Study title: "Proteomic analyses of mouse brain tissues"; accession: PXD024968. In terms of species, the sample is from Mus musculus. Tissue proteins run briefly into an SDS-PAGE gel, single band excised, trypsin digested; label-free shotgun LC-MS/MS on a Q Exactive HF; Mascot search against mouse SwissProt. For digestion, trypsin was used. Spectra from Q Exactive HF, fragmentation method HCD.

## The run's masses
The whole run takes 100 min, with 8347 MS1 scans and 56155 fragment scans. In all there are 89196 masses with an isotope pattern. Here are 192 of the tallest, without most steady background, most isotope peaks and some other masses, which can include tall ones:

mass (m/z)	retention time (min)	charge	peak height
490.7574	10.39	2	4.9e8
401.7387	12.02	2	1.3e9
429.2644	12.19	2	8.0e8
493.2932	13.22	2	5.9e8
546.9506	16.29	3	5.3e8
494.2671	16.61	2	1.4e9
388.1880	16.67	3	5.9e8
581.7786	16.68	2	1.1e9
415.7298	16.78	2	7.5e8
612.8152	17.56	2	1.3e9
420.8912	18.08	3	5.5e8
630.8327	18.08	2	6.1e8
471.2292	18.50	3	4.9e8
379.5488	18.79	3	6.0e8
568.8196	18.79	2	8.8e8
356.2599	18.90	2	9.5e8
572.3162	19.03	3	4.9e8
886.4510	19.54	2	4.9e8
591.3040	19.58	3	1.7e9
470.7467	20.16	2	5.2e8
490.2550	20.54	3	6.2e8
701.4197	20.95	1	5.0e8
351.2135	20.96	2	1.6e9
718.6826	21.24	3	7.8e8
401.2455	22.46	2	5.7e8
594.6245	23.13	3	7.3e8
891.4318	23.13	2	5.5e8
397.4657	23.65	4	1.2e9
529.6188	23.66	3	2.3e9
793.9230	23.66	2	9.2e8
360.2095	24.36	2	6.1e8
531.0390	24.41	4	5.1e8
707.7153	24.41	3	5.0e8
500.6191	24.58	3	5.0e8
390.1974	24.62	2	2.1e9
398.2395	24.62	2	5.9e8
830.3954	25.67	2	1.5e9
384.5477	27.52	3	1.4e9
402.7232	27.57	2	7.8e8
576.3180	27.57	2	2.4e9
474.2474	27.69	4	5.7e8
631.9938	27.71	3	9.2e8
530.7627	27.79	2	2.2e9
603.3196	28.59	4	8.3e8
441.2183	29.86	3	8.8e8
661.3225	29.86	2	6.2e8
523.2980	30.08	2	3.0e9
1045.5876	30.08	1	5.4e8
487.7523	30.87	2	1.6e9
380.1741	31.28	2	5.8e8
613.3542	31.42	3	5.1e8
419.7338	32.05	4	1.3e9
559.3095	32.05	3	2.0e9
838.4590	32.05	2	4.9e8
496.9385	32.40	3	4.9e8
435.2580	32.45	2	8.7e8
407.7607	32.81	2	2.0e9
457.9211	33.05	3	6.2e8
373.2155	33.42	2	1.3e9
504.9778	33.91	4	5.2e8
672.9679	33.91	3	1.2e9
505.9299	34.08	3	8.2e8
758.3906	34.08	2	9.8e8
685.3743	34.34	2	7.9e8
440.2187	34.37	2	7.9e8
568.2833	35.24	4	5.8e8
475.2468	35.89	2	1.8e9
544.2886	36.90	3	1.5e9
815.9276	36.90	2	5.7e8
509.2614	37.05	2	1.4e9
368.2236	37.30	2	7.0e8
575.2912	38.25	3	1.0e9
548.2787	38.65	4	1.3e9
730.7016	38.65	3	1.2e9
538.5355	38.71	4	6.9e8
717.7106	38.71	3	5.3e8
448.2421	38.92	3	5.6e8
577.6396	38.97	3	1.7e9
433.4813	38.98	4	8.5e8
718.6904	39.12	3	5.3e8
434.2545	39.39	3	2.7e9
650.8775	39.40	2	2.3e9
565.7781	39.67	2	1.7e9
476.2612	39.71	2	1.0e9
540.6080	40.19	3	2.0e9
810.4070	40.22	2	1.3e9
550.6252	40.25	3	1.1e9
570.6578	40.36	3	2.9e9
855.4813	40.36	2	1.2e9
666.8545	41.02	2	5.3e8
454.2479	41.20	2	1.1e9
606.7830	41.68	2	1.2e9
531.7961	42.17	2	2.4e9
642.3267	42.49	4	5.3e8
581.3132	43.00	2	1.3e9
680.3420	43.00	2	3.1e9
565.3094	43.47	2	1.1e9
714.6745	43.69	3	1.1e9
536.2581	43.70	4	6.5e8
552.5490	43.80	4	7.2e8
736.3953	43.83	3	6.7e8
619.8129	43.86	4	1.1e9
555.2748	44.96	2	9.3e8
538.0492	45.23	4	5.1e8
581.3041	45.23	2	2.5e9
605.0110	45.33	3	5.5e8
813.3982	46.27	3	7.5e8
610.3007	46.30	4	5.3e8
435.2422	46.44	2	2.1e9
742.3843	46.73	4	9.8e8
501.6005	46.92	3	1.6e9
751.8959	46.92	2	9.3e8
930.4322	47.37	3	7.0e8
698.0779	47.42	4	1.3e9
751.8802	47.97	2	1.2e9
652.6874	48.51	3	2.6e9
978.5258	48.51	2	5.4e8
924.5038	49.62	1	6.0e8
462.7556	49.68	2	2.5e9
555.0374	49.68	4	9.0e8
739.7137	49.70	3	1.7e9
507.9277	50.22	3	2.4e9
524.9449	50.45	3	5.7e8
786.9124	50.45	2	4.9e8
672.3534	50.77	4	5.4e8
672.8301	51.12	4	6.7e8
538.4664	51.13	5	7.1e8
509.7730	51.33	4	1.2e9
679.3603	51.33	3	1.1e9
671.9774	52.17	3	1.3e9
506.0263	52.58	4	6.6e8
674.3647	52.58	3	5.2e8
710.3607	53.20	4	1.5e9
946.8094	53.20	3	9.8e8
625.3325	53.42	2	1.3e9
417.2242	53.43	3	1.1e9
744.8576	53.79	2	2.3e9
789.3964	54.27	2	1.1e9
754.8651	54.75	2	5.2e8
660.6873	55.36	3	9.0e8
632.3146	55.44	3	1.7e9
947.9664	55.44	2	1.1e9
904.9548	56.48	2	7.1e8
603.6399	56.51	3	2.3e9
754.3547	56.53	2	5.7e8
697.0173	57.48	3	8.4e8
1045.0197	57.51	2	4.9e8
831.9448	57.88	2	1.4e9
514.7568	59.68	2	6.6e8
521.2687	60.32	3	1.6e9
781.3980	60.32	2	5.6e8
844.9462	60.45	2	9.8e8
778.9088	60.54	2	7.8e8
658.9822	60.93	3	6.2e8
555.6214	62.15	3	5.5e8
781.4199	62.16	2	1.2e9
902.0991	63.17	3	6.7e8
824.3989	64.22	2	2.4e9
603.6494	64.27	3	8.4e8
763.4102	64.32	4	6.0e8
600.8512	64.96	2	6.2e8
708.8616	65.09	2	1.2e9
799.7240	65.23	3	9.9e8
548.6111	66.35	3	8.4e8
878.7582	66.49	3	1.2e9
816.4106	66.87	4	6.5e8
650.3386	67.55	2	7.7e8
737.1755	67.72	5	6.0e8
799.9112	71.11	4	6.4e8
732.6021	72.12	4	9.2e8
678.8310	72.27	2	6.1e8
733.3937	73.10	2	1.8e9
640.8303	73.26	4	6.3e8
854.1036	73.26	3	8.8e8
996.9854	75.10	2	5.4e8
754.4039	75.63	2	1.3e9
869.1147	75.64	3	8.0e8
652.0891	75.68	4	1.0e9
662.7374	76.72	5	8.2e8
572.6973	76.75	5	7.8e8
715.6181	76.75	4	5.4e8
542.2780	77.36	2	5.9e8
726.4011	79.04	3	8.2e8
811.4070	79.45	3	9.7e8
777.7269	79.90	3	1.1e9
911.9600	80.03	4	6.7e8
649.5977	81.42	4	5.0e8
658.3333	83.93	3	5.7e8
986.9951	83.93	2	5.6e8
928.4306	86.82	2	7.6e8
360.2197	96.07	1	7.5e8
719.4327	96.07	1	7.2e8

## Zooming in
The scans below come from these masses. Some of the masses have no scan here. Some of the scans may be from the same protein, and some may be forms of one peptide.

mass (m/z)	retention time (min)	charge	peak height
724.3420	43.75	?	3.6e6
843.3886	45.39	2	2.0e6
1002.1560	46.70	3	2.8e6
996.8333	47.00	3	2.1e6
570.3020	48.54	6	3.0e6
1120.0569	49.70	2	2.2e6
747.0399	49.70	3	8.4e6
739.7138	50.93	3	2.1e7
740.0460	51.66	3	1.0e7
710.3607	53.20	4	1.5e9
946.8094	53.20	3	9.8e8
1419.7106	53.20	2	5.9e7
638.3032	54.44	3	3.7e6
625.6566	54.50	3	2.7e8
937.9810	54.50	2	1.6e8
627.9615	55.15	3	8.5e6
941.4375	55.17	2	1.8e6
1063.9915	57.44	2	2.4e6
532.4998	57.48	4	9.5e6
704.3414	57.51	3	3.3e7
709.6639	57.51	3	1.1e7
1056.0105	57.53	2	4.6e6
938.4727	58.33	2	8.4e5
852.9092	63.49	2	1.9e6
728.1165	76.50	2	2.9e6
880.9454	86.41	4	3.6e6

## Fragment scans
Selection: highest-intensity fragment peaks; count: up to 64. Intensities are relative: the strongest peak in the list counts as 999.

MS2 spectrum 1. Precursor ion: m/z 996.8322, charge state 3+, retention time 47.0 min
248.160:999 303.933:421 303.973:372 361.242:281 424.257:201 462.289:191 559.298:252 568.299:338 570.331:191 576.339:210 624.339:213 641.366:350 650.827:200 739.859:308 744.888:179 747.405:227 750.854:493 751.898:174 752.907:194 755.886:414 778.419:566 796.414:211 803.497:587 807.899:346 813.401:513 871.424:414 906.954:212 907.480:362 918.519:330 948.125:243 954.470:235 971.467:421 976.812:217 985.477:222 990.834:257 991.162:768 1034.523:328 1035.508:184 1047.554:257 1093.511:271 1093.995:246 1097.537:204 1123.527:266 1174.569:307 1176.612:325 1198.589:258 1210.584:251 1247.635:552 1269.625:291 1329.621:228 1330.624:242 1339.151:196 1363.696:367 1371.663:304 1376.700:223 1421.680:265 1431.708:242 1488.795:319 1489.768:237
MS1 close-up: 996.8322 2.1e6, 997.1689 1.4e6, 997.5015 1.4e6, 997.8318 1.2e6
Likeliest peptide: KALQEAHQQTLDDLQAEEDKVNTLTK, carrying a sodium ion in place of a proton (+21.982 Da) at an undetermined site
Chance of being right: 90%
Explained peaks:
248.16,y2
991.16,prec-NH3(3+)
803.50,y7
778.42,b7
1247.64,y11
813.40,y14(2+)
750.85,b13(2+)
971.47,b17(2+)
871.42,b15(2+)
1363.70,b12
641.37,b6
568.30,b10(2+)
918.52,y8
1034.52,b9
1176.61,y10
1488.80,y13
1174.57,y20(2+)
361.24,y3
1093.51,b19(2+)
1421.68,b25(2+)
1198.59,b21-NH3(2+)
990.83,prec-H2O(3+)
1047.55,y9
559.30,y5-NH3
1329.62,y23-H2O(2+)
624.34,y11(2+)
906.95,b16(2+)
576.34,y5
1097.54,y19-NH3(2+)
424.26,b4-NH3
462.29,y4
570.33,b5
744.89,y13(2+)

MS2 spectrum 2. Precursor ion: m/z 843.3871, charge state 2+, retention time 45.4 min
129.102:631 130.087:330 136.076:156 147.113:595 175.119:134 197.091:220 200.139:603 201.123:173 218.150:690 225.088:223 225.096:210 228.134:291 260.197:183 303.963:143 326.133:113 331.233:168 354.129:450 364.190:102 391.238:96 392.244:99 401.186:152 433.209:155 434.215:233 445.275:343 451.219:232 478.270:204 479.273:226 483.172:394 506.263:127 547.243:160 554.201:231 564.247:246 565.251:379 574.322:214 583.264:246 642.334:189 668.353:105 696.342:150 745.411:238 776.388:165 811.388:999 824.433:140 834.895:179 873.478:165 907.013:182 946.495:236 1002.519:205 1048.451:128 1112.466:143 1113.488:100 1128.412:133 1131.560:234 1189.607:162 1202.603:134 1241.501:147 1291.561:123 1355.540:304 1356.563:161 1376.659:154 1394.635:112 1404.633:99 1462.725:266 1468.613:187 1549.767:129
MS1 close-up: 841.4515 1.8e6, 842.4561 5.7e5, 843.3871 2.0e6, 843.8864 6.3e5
Likeliest peptide: NLTEEM[Oxidation]AGLDENIAK and a sodium ion in place of a proton (+21.982 Da), position not fixed by the fragments
Chance of being right: 40%
Explained peaks:
811.39,prec-CH4SO(2+)
218.15,y2
129.10,y1-H2O
200.14,a2
147.11,y1
445.28,y4
130.09,y1-NH3
1355.54,b12
228.13,b2
574.32,y5
1468.61,b13
201.12,y2-NH3
331.23,y3
1241.50,b11
1112.47,b10
1048.45,b10-CH4SO
1394.64,y13-CH4SO
1404.63,b13-CH4SO

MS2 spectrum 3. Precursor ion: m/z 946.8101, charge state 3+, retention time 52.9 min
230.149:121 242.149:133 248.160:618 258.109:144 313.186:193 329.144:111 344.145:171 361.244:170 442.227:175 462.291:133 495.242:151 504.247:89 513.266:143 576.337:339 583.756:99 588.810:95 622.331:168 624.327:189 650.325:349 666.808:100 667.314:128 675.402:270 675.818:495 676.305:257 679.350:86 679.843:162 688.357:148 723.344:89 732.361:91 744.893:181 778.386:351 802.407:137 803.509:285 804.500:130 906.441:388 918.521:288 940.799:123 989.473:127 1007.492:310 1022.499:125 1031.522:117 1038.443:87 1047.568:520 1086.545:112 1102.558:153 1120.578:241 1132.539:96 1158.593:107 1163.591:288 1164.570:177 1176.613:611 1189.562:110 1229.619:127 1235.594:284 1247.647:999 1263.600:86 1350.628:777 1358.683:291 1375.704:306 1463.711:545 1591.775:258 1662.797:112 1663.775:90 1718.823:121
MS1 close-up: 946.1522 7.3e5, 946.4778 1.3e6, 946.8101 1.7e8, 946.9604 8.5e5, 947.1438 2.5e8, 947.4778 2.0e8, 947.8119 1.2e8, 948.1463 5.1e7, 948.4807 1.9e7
Relative to scan 1, the neutral mass is about 150.07 Da lighter. Recurring here: that scan's y5, y7, y8, y9, y10, y11, y11(2+) and y13(2+). Moved by the same mass, divided by the ion's charge: scan 1's b13(2+) to 675.82 (b12(2+) here).
Likeliest peptide: ALQEAHQQTLDDLQAEEDKVNTLTK
Chance of being right: 99%
Explained peaks:
1247.65,y11
1350.63,b12
248.16,y2
1176.61,y10
1463.71,b13
1047.57,y9
675.82,b12(2+)
906.44,b8
778.39,b7
650.33,b6
576.34,y5
1007.49,b9
1375.70,y12
1358.68,y12-NH3
918.52,y8
1163.59,y20(2+)
803.51,y7
1235.59,b11
675.40,y6
1591.78,b14
1120.58,b10
313.19,b3
624.33,y11(2+)
744.89,y13(2+)
442.23,b4
344.15,LDD internal
361.24,y3
622.33,a6
679.84,y12-NH3(2+)
1102.56,b10-H2O
495.24,b9-H2O(2+)
688.36,y12(2+)
258.11,QE internal
513.27,b5
802.41,y14(2+)
242.15,LQ internal
462.29,y4
667.31,b12-NH3(2+)
989.47,b9-H2O
1229.62,y11-H2O
1022.50,y18-NH3(2+)
940.80,prec-H2O(3+)
1718.82,y15
230.15,y2-H2O
1086.55,y19-NH3(2+)
1662.80,b15
329.14,QEA internal
1158.59,y10-H2O
666.81,b12-H2O(2+)
588.81,y10(2+)
732.36,b13(2+)
504.25,b9(2+)
723.34,b13-H2O(2+)
679.35,y12-H2O(2+)
1263.60,y22(2+)

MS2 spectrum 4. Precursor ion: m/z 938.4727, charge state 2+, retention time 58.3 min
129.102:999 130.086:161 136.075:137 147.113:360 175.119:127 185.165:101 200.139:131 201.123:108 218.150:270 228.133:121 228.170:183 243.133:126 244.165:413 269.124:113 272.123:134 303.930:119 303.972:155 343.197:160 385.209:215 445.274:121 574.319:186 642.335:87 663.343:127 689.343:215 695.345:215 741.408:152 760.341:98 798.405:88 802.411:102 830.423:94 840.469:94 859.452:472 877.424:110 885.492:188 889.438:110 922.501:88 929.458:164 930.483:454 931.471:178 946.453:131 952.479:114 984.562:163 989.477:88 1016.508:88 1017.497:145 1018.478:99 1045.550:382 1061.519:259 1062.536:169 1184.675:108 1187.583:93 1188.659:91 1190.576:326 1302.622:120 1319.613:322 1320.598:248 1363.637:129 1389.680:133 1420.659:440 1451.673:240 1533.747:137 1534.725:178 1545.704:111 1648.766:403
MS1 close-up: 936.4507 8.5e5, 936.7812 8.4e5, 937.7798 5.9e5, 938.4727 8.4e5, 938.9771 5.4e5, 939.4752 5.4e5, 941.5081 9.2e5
Likeliest peptide: VKN[Deamidated]LTEEMAGLDENIAK
Chance of being right: 99%
Explained peaks:
129.10,y1-H2O
859.45,y8
930.48,y9
1420.66,y13
1648.77,y15
147.11,y1
1190.58,y11
1319.61,y12
218.15,y2
1061.52,y10
689.34,y6
574.32,y5
228.17,b2
929.46,prec-H2O(2+)
130.09,y1-NH3
343.20,b3
1017.50,b9
1533.75,y14
946.45,b8
200.14,y2-H2O
445.27,y4
228.13,NI internal
1302.62,b12
1545.70,b14
201.12,y2-NH3
1187.58,b11

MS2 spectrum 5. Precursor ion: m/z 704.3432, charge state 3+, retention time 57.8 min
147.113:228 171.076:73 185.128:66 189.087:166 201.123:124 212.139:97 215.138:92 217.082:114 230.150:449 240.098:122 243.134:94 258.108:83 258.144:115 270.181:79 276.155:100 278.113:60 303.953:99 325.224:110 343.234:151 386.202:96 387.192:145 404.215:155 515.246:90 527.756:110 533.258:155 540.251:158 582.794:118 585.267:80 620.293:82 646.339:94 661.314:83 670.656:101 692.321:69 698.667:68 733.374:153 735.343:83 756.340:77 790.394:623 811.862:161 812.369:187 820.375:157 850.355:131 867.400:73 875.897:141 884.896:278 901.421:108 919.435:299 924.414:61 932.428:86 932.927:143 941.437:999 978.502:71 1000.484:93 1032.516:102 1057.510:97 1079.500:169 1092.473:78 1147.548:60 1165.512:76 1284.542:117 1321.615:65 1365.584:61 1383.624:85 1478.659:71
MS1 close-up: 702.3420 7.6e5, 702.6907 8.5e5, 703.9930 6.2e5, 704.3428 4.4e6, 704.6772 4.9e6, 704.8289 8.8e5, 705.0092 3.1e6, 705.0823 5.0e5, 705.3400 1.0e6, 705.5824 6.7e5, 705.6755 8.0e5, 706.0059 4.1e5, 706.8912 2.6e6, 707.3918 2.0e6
Likeliest peptide: TKLEQQVDDLEGSLEQEK, carrying a sodium ion in place of a proton (+21.982 Da) at an undetermined site
Chance of being right: 90%
Explained peaks:
941.44,y16(2+)
790.39,y7
230.15,b2
919.44,y8
884.90,y15(2+)
147.11,y1
812.37,y14-NH3(2+) M+1
1079.50,b9
811.86,y14-NH3(2+)
540.25,b9(2+)
820.38,y14(2+)
533.26,y4
404.22,y3
733.37,y6
343.23,b3
387.19,y3-NH3
932.93,y16-NH3(2+)
875.90,y15-H2O(2+)
201.12,SL internal
240.10,EQ-H2O internal
1284.54,y11
258.14,y2-H2O
325.22,b3-H2O
901.42,y8-H2O
1032.52,y9
670.66,y17(3+)
276.16,y2
212.14,b2-H2O
386.20,y3-H2O
646.34,y5
243.13,LE internal
215.14,LE-CO internal
515.25,y4-H2O
932.43,y16-H2O(2+)
1383.62,y12
258.11,EQ internal
661.31,b11(2+)
585.27,y10(2+)
756.34,y13(2+)
692.32,y12(2+)
698.67,prec-NH3(3+)
1321.62,b11

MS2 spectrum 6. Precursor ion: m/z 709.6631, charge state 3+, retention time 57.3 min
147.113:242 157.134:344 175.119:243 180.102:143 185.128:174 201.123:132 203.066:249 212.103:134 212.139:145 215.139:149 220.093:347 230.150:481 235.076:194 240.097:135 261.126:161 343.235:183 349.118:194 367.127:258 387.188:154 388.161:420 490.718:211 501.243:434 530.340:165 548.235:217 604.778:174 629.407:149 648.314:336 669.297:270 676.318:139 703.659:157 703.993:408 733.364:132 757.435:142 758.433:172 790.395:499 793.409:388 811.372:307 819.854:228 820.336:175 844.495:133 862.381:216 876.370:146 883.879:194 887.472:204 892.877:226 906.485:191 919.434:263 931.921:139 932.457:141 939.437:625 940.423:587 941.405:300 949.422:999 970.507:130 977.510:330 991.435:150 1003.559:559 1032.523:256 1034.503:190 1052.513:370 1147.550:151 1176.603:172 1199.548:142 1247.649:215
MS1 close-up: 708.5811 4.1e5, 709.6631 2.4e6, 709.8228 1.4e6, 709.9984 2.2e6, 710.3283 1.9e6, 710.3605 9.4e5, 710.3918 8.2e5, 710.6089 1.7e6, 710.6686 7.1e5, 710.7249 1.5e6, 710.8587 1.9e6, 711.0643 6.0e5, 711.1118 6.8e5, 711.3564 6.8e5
Relative to scan 5, this peptide measures about 15.96 Da heavier. The peaks in common include scan 5's b2, b3, y1, y7, y8 and y9. Moved by the same mass, divided by the ion's charge: scan 5's b9(2+) to 548.24, b11(2+) to 669.30, y15(2+) to 892.88, y16(2+) to 949.42.
Likeliest peptide: TKLEQQVDDLEGSLEQEK + a calcium ion in place of two protons (+37.947 Da) (site open)
Chance of being right: 90%
Explained peaks:
949.42,y16(2+)
940.42,y16-H2O(2+)
790.40,y7
230.15,b2
703.99,prec-NH3(3+)
669.30,b11(2+)
919.43,y8
1032.52,y9
147.11,y1
892.88,y15(2+)
548.24,b9(2+)
862.38,b15(2+)
490.72,b8(2+)
883.88,y15-H2O(2+)
343.24,b3
604.78,b10(2+)
703.66,prec-H2O(3+)
387.19,y3-NH3
1147.55,y10
212.14,b2-H2O

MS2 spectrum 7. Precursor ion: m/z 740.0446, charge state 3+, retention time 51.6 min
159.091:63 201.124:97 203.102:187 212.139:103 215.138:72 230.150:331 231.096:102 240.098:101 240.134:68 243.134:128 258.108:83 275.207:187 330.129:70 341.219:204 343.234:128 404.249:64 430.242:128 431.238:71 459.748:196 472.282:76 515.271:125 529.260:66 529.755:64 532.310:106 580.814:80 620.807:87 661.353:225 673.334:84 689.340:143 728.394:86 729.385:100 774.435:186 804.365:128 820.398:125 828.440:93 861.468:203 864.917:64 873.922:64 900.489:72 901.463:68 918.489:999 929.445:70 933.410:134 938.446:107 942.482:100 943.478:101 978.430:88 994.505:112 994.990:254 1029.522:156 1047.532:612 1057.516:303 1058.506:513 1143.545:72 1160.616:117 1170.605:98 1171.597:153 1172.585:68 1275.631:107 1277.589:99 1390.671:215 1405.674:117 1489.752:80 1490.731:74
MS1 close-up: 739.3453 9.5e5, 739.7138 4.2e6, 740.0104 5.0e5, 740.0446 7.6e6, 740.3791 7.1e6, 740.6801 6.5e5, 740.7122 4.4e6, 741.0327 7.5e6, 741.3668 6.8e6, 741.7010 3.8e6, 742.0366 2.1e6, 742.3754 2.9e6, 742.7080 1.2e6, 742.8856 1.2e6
Likeliest peptide: TKLEQ[Deamidated]QVDDLEGSLEQEKK
Chance of being right: 45%
Runners-up: TKLEQQ[Deamidated]VDDLEGSLEQEKK (45%)
Explained peaks, taking the likeliest candidate:
918.49,y8
1047.53,y9
1058.51,b9
230.15,b2
994.99,y17(2+)
661.35,y5
1390.67,y12
861.47,y7
459.75,y8(2+)
275.21,y2
774.44,y6
1029.52,y9-H2O
1171.60,b10
343.23,b3
243.13,LE internal
515.27,y9-H2O(2+)
1160.62,y10
1275.63,y11
938.45,y16(2+)
532.31,y4
212.14,b2-H2O
943.48,b8
729.39,b6
201.12,SL internal
828.44,b7
258.11,Q[Deamidated]Q internal
1489.75,y13
580.81,y10(2+)
472.28,b4
215.14,LE-CO internal
900.49,y8-H2O
431.24,y7(2+)
330.13,VDD internal
929.45,y16-H2O(2+)
901.46,y8-NH3
864.92,y15-H2O(2+)
404.25,y3
529.76,b9(2+)
873.92,y15(2+)

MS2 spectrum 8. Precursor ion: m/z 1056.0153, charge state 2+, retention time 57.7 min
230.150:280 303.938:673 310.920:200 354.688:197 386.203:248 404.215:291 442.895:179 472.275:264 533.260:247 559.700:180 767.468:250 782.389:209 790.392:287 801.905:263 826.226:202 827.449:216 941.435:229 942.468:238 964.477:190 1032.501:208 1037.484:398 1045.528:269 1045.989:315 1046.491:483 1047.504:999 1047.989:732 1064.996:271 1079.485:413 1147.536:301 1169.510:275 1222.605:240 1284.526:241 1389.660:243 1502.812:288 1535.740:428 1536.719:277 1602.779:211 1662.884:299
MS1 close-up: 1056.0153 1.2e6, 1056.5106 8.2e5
Likeliest peptide: TKLEQQVDDLEGSLEQEK, carrying a sodium ion in place of a proton (+21.982 Da) at an undetermined site
Chance of being right: 40%
Explained peaks:
1047.50,prec-NH3(2+)
1079.49,b9
1147.54,y10
404.22,y3
790.39,y7
230.15,b2
472.28,b4
386.20,y3-H2O
533.26,y4
941.44,y16(2+)
827.45,b7
1032.50,y9
964.48,b8

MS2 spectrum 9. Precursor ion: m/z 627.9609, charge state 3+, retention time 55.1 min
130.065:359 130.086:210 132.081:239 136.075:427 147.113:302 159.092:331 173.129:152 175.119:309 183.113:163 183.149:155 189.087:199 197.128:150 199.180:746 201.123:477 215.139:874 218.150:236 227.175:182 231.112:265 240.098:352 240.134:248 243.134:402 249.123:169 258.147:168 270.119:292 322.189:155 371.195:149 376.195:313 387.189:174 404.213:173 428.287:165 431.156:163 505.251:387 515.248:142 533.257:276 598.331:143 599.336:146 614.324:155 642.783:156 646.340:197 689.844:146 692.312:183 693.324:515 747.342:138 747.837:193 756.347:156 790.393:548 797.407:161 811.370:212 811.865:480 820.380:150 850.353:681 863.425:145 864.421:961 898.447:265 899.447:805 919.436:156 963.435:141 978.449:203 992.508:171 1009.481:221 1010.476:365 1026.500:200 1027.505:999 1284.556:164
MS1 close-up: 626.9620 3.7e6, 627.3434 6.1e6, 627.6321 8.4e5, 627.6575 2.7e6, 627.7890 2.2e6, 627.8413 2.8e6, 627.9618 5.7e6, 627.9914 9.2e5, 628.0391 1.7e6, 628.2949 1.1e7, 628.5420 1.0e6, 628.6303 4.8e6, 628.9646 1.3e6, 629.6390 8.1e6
Compared with scan 5, the neutral mass is about 229.15 Da lighter. Shared peaks include that scan's y4, y5, y7, y8, y11, y12(2+), y13(2+) and y14(2+). Shifted by that mass: scan 5's b9 to 850.35 (b7 here).
Likeliest peptide: LEQQVDDLEGSLEQEK with a sodium ion in place of a proton (+21.982 Da); the site is not settled
Chance of being right: 90%
Explained peaks:
215.14,a2
850.35,b7
790.39,y7
811.87,y14-NH3(2+)
243.13,b2
147.11,y1
533.26,y4
811.37,y14-H2O(2+)
130.09,y1-NH3
646.34,y5
747.84,y13-NH3(2+)
692.31,y12(2+)
387.19,y3-NH3
404.21,y3
258.15,y2-H2O
1284.56,y11
642.78,y11(2+)
756.35,y13(2+)
919.44,y8
820.38,y14(2+)
371.20,b3
515.25,y4-H2O
963.44,b8
747.34,y13-H2O(2+)

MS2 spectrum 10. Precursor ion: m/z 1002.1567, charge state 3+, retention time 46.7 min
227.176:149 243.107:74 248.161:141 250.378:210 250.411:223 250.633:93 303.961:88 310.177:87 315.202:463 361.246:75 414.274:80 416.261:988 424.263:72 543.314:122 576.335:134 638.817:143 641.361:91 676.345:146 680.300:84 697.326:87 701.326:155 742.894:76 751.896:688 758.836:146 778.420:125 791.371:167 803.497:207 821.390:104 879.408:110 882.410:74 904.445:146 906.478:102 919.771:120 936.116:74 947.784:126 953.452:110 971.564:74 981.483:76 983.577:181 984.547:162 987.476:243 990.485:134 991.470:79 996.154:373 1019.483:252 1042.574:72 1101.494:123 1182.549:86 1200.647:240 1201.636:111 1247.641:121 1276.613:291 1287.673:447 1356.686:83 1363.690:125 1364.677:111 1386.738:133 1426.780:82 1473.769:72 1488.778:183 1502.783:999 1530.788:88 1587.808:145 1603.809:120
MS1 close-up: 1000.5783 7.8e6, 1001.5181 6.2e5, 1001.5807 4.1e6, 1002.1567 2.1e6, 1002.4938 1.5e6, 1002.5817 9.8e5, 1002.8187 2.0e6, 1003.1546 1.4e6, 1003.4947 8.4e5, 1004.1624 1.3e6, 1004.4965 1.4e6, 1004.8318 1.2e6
Likeliest peptide: KALQEAHQQTLDDLQAEEDKVNTLTK plus a calcium ion in place of two protons (+37.947 Da), site not determined
Chance of being right: 40%
Explained peaks:
996.15,prec-H2O(3+)
803.50,y7
1488.78,y13
701.33,b12(2+)
758.84,b13(2+)
248.16,y2
576.34,y5
778.42,b7
1101.49,b19(2+)
1247.64,y11
1603.81,y14
879.41,b15(2+)
906.48,b8
641.36,b6
1182.55,y20(2+)
361.25,y3

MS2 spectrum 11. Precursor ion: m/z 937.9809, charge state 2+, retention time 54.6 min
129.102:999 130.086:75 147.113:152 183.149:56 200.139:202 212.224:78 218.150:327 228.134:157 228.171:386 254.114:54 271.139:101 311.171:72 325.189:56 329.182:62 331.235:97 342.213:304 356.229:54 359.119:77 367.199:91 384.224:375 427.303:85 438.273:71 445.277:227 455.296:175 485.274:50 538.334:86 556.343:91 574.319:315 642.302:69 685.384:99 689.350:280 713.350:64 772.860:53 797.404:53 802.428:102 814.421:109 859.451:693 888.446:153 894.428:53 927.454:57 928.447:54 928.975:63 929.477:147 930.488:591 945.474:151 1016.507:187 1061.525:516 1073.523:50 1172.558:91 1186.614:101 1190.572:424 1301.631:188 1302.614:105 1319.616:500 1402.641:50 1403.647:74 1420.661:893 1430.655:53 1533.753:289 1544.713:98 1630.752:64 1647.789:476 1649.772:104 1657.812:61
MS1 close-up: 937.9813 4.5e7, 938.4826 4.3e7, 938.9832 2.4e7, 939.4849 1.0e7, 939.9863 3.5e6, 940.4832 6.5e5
Against scan 4, the neutral mass is about 0.98 Da lighter. Recurring here: that scan's y6, y8, y9, y10, y11, y12, y13 and y14. Shifted by that mass: scan 4's b3 to 342.21, b8 to 945.47, b9 to 1016.51, b11 to 1186.61, b12 to 1301.63.
Likeliest peptide: VKNLTEEMAGLDENIAK
Chance of being right: 99%
Explained peaks:
129.10,y1-H2O
1420.66,y13
859.45,y8
930.49,y9
1061.53,y10
1319.62,y12
1647.79,y15
1190.57,y11
228.17,b2
218.15,y2
574.32,y5
342.21,b3
1533.75,y14
689.35,y6
445.28,y4
200.14,y2-H2O
1301.63,b12
1016.51,b9
455.30,b4
228.13,NL internal
888.45,y16(2+)
147.11,y1
945.47,b8
929.48,prec-NH3(2+)
814.42,b7
802.43,y7
1186.61,b11
685.38,b6
1544.71,b14
331.24,y3
1172.56,y11-H2O
556.34,b5
538.33,b5-H2O
427.30,a4
359.12,DEN internal
130.09,y1-NH3
1403.65,y13-NH3
311.17,NLT-H2O internal
438.27,b4-NH3
1630.75,y15-NH3
928.98,prec-H2O(2+)
329.18,NLT internal
1657.81,b15
927.45,b8-H2O
325.19,b3-NH3
356.23,KNL internal
928.45,b8-NH3
772.86,b14(2+)
797.40,b7-NH3
1073.52,b10
1402.64,y13-H2O

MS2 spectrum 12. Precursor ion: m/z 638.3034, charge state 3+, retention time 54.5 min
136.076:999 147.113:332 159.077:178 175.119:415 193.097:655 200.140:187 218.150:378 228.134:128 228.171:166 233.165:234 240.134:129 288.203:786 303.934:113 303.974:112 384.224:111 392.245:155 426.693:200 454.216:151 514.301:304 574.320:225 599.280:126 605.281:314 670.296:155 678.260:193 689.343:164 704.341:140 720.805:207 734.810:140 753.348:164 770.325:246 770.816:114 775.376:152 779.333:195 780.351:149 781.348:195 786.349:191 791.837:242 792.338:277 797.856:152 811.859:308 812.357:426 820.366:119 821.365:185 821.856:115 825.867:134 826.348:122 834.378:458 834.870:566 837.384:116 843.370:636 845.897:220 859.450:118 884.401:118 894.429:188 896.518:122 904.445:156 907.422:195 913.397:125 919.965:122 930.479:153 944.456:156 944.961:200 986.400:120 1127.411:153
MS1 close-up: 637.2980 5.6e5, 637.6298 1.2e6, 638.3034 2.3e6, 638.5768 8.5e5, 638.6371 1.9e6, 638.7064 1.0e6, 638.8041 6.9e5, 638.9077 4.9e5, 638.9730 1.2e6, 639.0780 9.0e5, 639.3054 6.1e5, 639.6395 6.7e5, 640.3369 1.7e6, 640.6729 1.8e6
Against scan 11, the neutral mass is about 37.94 Da heavier. Shared peaks include that scan's b2, y1, y2, y5, y6, y8 and y9. Shifted by that mass, divided by the ion's charge: that scan's b14(2+) to 791.84, y16(2+) to 907.42.
Likeliest peptide: VKNLTEEMAGLDENIAK and a calcium ion in place of two protons (+37.947 Da), position not fixed by the fragments
Chance of being right: 90%
Explained peaks:
843.37,y15(2+)
834.38,b7-H2O
218.15,y2
147.11,y1
605.28,y16(3+)
792.34,b14(2+) M+1
791.84,b14(2+)
574.32,y5
720.81,y13-H2O(2+)
426.69,b7(2+)
907.42,y16(2+)
786.35,y14(2+)
200.14,y2-H2O
228.17,b2
689.34,y6
670.30,b12(2+)
930.48,y9
734.81,b13(2+)
859.45,y8

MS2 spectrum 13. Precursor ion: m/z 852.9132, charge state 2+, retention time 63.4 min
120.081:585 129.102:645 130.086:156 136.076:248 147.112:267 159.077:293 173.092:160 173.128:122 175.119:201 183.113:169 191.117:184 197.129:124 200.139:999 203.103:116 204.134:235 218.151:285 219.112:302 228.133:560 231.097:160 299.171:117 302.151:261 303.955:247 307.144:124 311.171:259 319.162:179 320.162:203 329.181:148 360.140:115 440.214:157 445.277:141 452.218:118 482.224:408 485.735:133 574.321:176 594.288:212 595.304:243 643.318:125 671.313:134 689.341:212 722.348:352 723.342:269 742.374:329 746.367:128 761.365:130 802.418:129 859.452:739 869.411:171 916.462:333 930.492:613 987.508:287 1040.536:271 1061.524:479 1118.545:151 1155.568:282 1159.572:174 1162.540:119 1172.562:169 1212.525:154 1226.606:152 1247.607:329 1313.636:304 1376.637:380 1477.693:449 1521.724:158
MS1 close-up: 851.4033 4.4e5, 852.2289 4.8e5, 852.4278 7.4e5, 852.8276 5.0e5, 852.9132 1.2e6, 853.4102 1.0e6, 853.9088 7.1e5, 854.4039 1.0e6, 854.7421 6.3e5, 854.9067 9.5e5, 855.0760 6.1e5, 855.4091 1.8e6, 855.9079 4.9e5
Likeliest peptide: NLTEE[Carbamidomethyl]MAGLDENIAK
Chance of being right: 45%
Runners-up: NLTEEM[Carbamidomethyl]AGLDENIAK (25%)
Explained peaks, taking the likeliest candidate:
200.14,a2
859.45,y8
129.10,y1-H2O
930.49,y9
228.13,b2
1061.52,y10
1477.69,y13
1376.64,y12
1247.61,y11
218.15,y2
147.11,y1
311.17,b3-H2O
689.34,y6
574.32,y5
440.21,b4-H2O
130.09,y1-NH3
329.18,b3
445.28,y4
802.42,y7
299.17,NIA internal

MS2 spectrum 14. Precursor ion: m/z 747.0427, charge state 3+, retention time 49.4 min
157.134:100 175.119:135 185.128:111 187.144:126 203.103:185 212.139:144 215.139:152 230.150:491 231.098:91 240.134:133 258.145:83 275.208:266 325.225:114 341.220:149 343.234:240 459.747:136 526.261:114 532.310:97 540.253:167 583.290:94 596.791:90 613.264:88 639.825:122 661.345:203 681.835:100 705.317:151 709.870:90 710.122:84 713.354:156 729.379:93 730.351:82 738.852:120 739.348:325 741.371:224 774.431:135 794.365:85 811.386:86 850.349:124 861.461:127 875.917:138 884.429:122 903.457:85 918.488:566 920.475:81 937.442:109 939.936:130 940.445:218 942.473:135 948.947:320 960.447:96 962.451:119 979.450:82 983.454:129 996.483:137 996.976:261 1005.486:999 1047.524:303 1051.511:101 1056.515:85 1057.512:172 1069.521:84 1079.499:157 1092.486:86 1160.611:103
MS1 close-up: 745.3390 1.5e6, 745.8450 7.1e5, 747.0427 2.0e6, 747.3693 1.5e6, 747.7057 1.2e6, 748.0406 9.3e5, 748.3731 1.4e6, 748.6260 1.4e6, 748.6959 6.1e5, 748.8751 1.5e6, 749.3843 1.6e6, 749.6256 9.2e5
Relative to scan 5, the neutral mass is about 128.10 Da heavier. Recurring here: scan 5's b2, b3, b9 and b9(2+). Moved by the same mass: that scan's y1 to 275.21 (y2 here), y3 to 532.31 (y4 here), y4 to 661.35 (y5 here), y5 to 774.43 (y6 here), y6 to 861.46 (y7 here).
Likeliest peptide: TKLEQQVDDLEGSLEQEKK and a sodium ion in place of a proton (+21.982 Da), position not fixed by the fragments
Chance of being right: 90%
Explained peaks:
1005.49,y17(2+)
918.49,y8
230.15,b2
948.95,y16(2+)
1047.52,y9
275.21,y2
996.98,y17-NH3(2+)
343.23,b3
741.37,prec-NH3(3+)
940.45,y16-NH3(2+)
661.35,y5
540.25,b9(2+)
1079.50,b9
713.35,y18(3+)
212.14,b2-H2O
875.92,y15-NH3(2+)
996.48,y17-H2O(2+)
459.75,y8(2+)
774.43,y6
939.94,y16-H2O(2+)
861.46,y7
884.43,y15(2+)
325.23,b3-H2O
1160.61,y10
532.31,y4
596.79,b10(2+)
811.39,y14-H2O(2+)
1069.52,y18(2+)
258.15,y4-NH3(2+)

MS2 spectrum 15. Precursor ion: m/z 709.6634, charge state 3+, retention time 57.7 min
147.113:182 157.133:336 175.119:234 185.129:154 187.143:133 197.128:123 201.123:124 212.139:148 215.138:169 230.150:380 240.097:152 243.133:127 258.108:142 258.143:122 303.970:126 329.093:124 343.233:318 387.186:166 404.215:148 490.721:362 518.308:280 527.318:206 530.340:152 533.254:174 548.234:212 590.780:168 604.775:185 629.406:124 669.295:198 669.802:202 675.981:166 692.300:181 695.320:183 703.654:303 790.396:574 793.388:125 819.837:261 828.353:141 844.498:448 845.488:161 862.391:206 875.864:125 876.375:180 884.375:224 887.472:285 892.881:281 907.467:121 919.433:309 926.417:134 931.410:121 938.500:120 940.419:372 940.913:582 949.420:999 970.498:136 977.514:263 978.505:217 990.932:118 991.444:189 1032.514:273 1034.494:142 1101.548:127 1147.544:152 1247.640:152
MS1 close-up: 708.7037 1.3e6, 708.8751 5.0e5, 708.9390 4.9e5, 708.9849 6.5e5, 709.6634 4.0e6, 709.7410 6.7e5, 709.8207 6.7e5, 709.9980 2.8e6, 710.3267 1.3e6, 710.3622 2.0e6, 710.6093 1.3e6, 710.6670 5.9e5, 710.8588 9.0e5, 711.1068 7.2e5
The same precursor as scan 6 and at about the same time. A modification may sit on another residue here, which would move the fragments between the two sites. The peaks in common include scan 6's b15(2+), y1, y7, y8, y9, y10, y15(2+) and y16(2+).
Likeliest peptide: TKLEQQVDDLEGSLEQEK with a calcium ion in place of two protons (+37.947 Da); the site is not settled
Chance of being right: 90%
Explained peaks:
949.42,y16(2+)
940.91,y16-NH3(2+)
790.40,y7
230.15,b2
940.42,y16-H2O(2+)
490.72,b8(2+)
343.23,b3
919.43,y8
703.65,prec-H2O(3+)
892.88,y15(2+)
1032.51,y9
819.84,y14-NH3(2+)
884.38,y15-NH3(2+)
548.23,b9(2+)
862.39,b15(2+)
669.80,b11(2+) M+1
669.30,b11(2+)
604.78,b10(2+)
147.11,y1
533.25,y4
215.14,LE-CO internal
387.19,y3-NH3
675.98,y17(3+)
240.10,EQ-H2O internal
1147.54,y10
404.22,y3
212.14,b2-H2O
258.11,EQ internal
828.35,y14(2+)
926.42,b16(2+)
243.13,LE internal
201.12,SL internal
258.14,y2-H2O
990.93,b17(2+)

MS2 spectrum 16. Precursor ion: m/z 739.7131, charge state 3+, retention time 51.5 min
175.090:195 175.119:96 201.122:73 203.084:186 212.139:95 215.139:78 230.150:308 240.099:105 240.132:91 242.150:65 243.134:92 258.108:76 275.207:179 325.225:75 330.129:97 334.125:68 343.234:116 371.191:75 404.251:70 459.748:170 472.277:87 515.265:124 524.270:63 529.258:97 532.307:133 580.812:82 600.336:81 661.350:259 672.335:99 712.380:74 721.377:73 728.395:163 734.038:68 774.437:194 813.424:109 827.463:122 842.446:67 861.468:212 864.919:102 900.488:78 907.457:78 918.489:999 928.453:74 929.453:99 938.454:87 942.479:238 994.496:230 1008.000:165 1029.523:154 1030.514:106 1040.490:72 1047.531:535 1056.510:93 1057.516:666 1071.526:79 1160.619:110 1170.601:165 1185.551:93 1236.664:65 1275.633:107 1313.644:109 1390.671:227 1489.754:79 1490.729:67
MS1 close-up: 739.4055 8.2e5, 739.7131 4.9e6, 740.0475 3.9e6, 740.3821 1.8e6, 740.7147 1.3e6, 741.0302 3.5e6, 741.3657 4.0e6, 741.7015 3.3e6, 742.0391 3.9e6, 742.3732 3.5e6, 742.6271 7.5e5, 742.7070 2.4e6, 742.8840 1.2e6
Compared with scan 14, this peptide measures about 21.99 Da lighter. Shared peaks include that scan's y4, y5, y6, y7, y8, y8(2+), y9 and y10. Shifted by that mass, divided by the ion's charge: that scan's b9 to 1057.52, b9(2+) to 529.26, y17(2+) to 994.50.
Likeliest peptide: TKLEQQVDDLEGSLEQEKK
Chance of being right: 99%
Explained peaks:
918.49,y8
1057.52,b9
1047.53,y9
230.15,b2
661.35,y5
994.50,y17(2+)
1390.67,y12
861.47,y7
774.44,y6
275.21,y2
459.75,y8(2+)
1170.60,b10
728.40,b6
1029.52,y9-H2O
532.31,y4
515.27,y9-H2O(2+)
827.46,b7
343.23,b3
1160.62,y10
1275.63,y11
1030.51,y9-NH3
240.10,EQ-H2O internal
864.92,y15-NH3(2+)
529.26,b9(2+)
330.13,VDD internal
212.14,b2-H2O
243.13,LE internal
472.28,b4
580.81,y10(2+)
600.34,b5
215.14,LE-CO internal
900.49,y8-H2O
258.11,EQ internal
325.23,b3-H2O
371.19,LEQ internal
201.12,SL internal
1040.49,b9-NH3
404.25,y3
734.04,prec-NH3(3+)
524.27,y9(2+)

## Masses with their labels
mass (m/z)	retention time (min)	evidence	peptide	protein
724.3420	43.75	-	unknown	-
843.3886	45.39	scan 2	NLTEEM[Oxidation]AGLDENIAK plus a sodium ion in place of a proton (+21.982 Da), site not determined (only a guess)	Myh4 (or a close relative), if the peptide is right
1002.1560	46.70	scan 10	KALQEAHQQTLDDLQAEEDKVNTLTK with a calcium ion in place of two protons (+37.947 Da) (unlocalised) (only a guess)	Myh4 (or a close relative), if the peptide is right
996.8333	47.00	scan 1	KALQEAHQQTLDDLQAEEDKVNTLTK + a sodium ion in place of a proton (+21.982 Da) (site open)	Myh4 (or a close relative)
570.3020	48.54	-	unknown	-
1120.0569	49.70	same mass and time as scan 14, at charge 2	TKLEQQVDDLEGSLEQEKK plus a sodium ion in place of a proton (+21.982 Da), site not determined	Myh4 (or a close relative)
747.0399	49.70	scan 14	TKLEQQVDDLEGSLEQEKK and a sodium ion in place of a proton (+21.982 Da), position not fixed by the fragments	Myh4 (or a close relative)
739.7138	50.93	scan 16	TKLEQQVDDLEGSLEQEKK	Myh4 (or a close relative)
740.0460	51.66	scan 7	TKLEQ[Deamidated]QVDDLEGSLEQEKK (site uncertain)	Myh4 (or a close relative)
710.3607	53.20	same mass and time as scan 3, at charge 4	ALQEAHQQTLDDLQAEEDKVNTLTK	Myh4 (or a close relative)
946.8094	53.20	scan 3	ALQEAHQQTLDDLQAEEDKVNTLTK	Myh4 (or a close relative)
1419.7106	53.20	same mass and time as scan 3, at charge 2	ALQEAHQQTLDDLQAEEDKVNTLTK	Myh4 (or a close relative)
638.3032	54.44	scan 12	VKNLTEEMAGLDENIAK with a calcium ion in place of two protons (+37.947 Da); the site is not settled	Myh4 (or a close relative)
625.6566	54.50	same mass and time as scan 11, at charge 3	VKNLTEEMAGLDENIAK	Myh4 (or a close relative)
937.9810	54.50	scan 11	VKNLTEEMAGLDENIAK	Myh4 (or a close relative)
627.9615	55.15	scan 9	LEQQVDDLEGSLEQEK and a sodium ion in place of a proton (+21.982 Da), position not fixed by the fragments	Myh4 (or a close relative)
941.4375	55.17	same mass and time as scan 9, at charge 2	LEQQVDDLEGSLEQEK with a sodium ion in place of a proton (+21.982 Da) (unlocalised)	Myh4 (or a close relative)
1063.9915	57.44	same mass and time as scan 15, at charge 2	TKLEQQVDDLEGSLEQEK with a calcium ion in place of two protons (+37.947 Da) (unlocalised)	Myh4 (or a close relative)
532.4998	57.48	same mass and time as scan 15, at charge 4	TKLEQQVDDLEGSLEQEK and a calcium ion in place of two protons (+37.947 Da), position not fixed by the fragments	Myh4 (or a close relative)
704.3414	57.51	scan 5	TKLEQQVDDLEGSLEQEK and a sodium ion in place of a proton (+21.982 Da), position not fixed by the fragments	Myh4 (or a close relative)
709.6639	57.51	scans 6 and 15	TKLEQQVDDLEGSLEQEK with a calcium ion in place of two protons (+37.947 Da) (unlocalised)	Myh4 (or a close relative)
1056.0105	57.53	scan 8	TKLEQQVDDLEGSLEQEK with a sodium ion in place of a proton (+21.982 Da); the site is not settled (only a guess)	Myh4 (or a close relative), if the peptide is right
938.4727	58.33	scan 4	VKN[Deamidated]LTEEMAGLDENIAK	Myh4 (or a close relative)
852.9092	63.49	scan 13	NLTEE[Carbamidomethyl]MAGLDENIAK (only a guess)	Myh4 (or a close relative), if the peptide is right
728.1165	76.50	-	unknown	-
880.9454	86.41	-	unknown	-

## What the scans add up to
- Scans 1, 3, 4, 5, 6, 7, 9, 11, 12, 14, 15 and 16: 6 peptides of Myosin-4 (Myh4, Q5SX39). These scans cover residues 979-995, 1001-1026 and 1029-1047 of its 1939 residues. Each could also come from a close relative. Scans 2, 8, 10 and 13 may belong here too.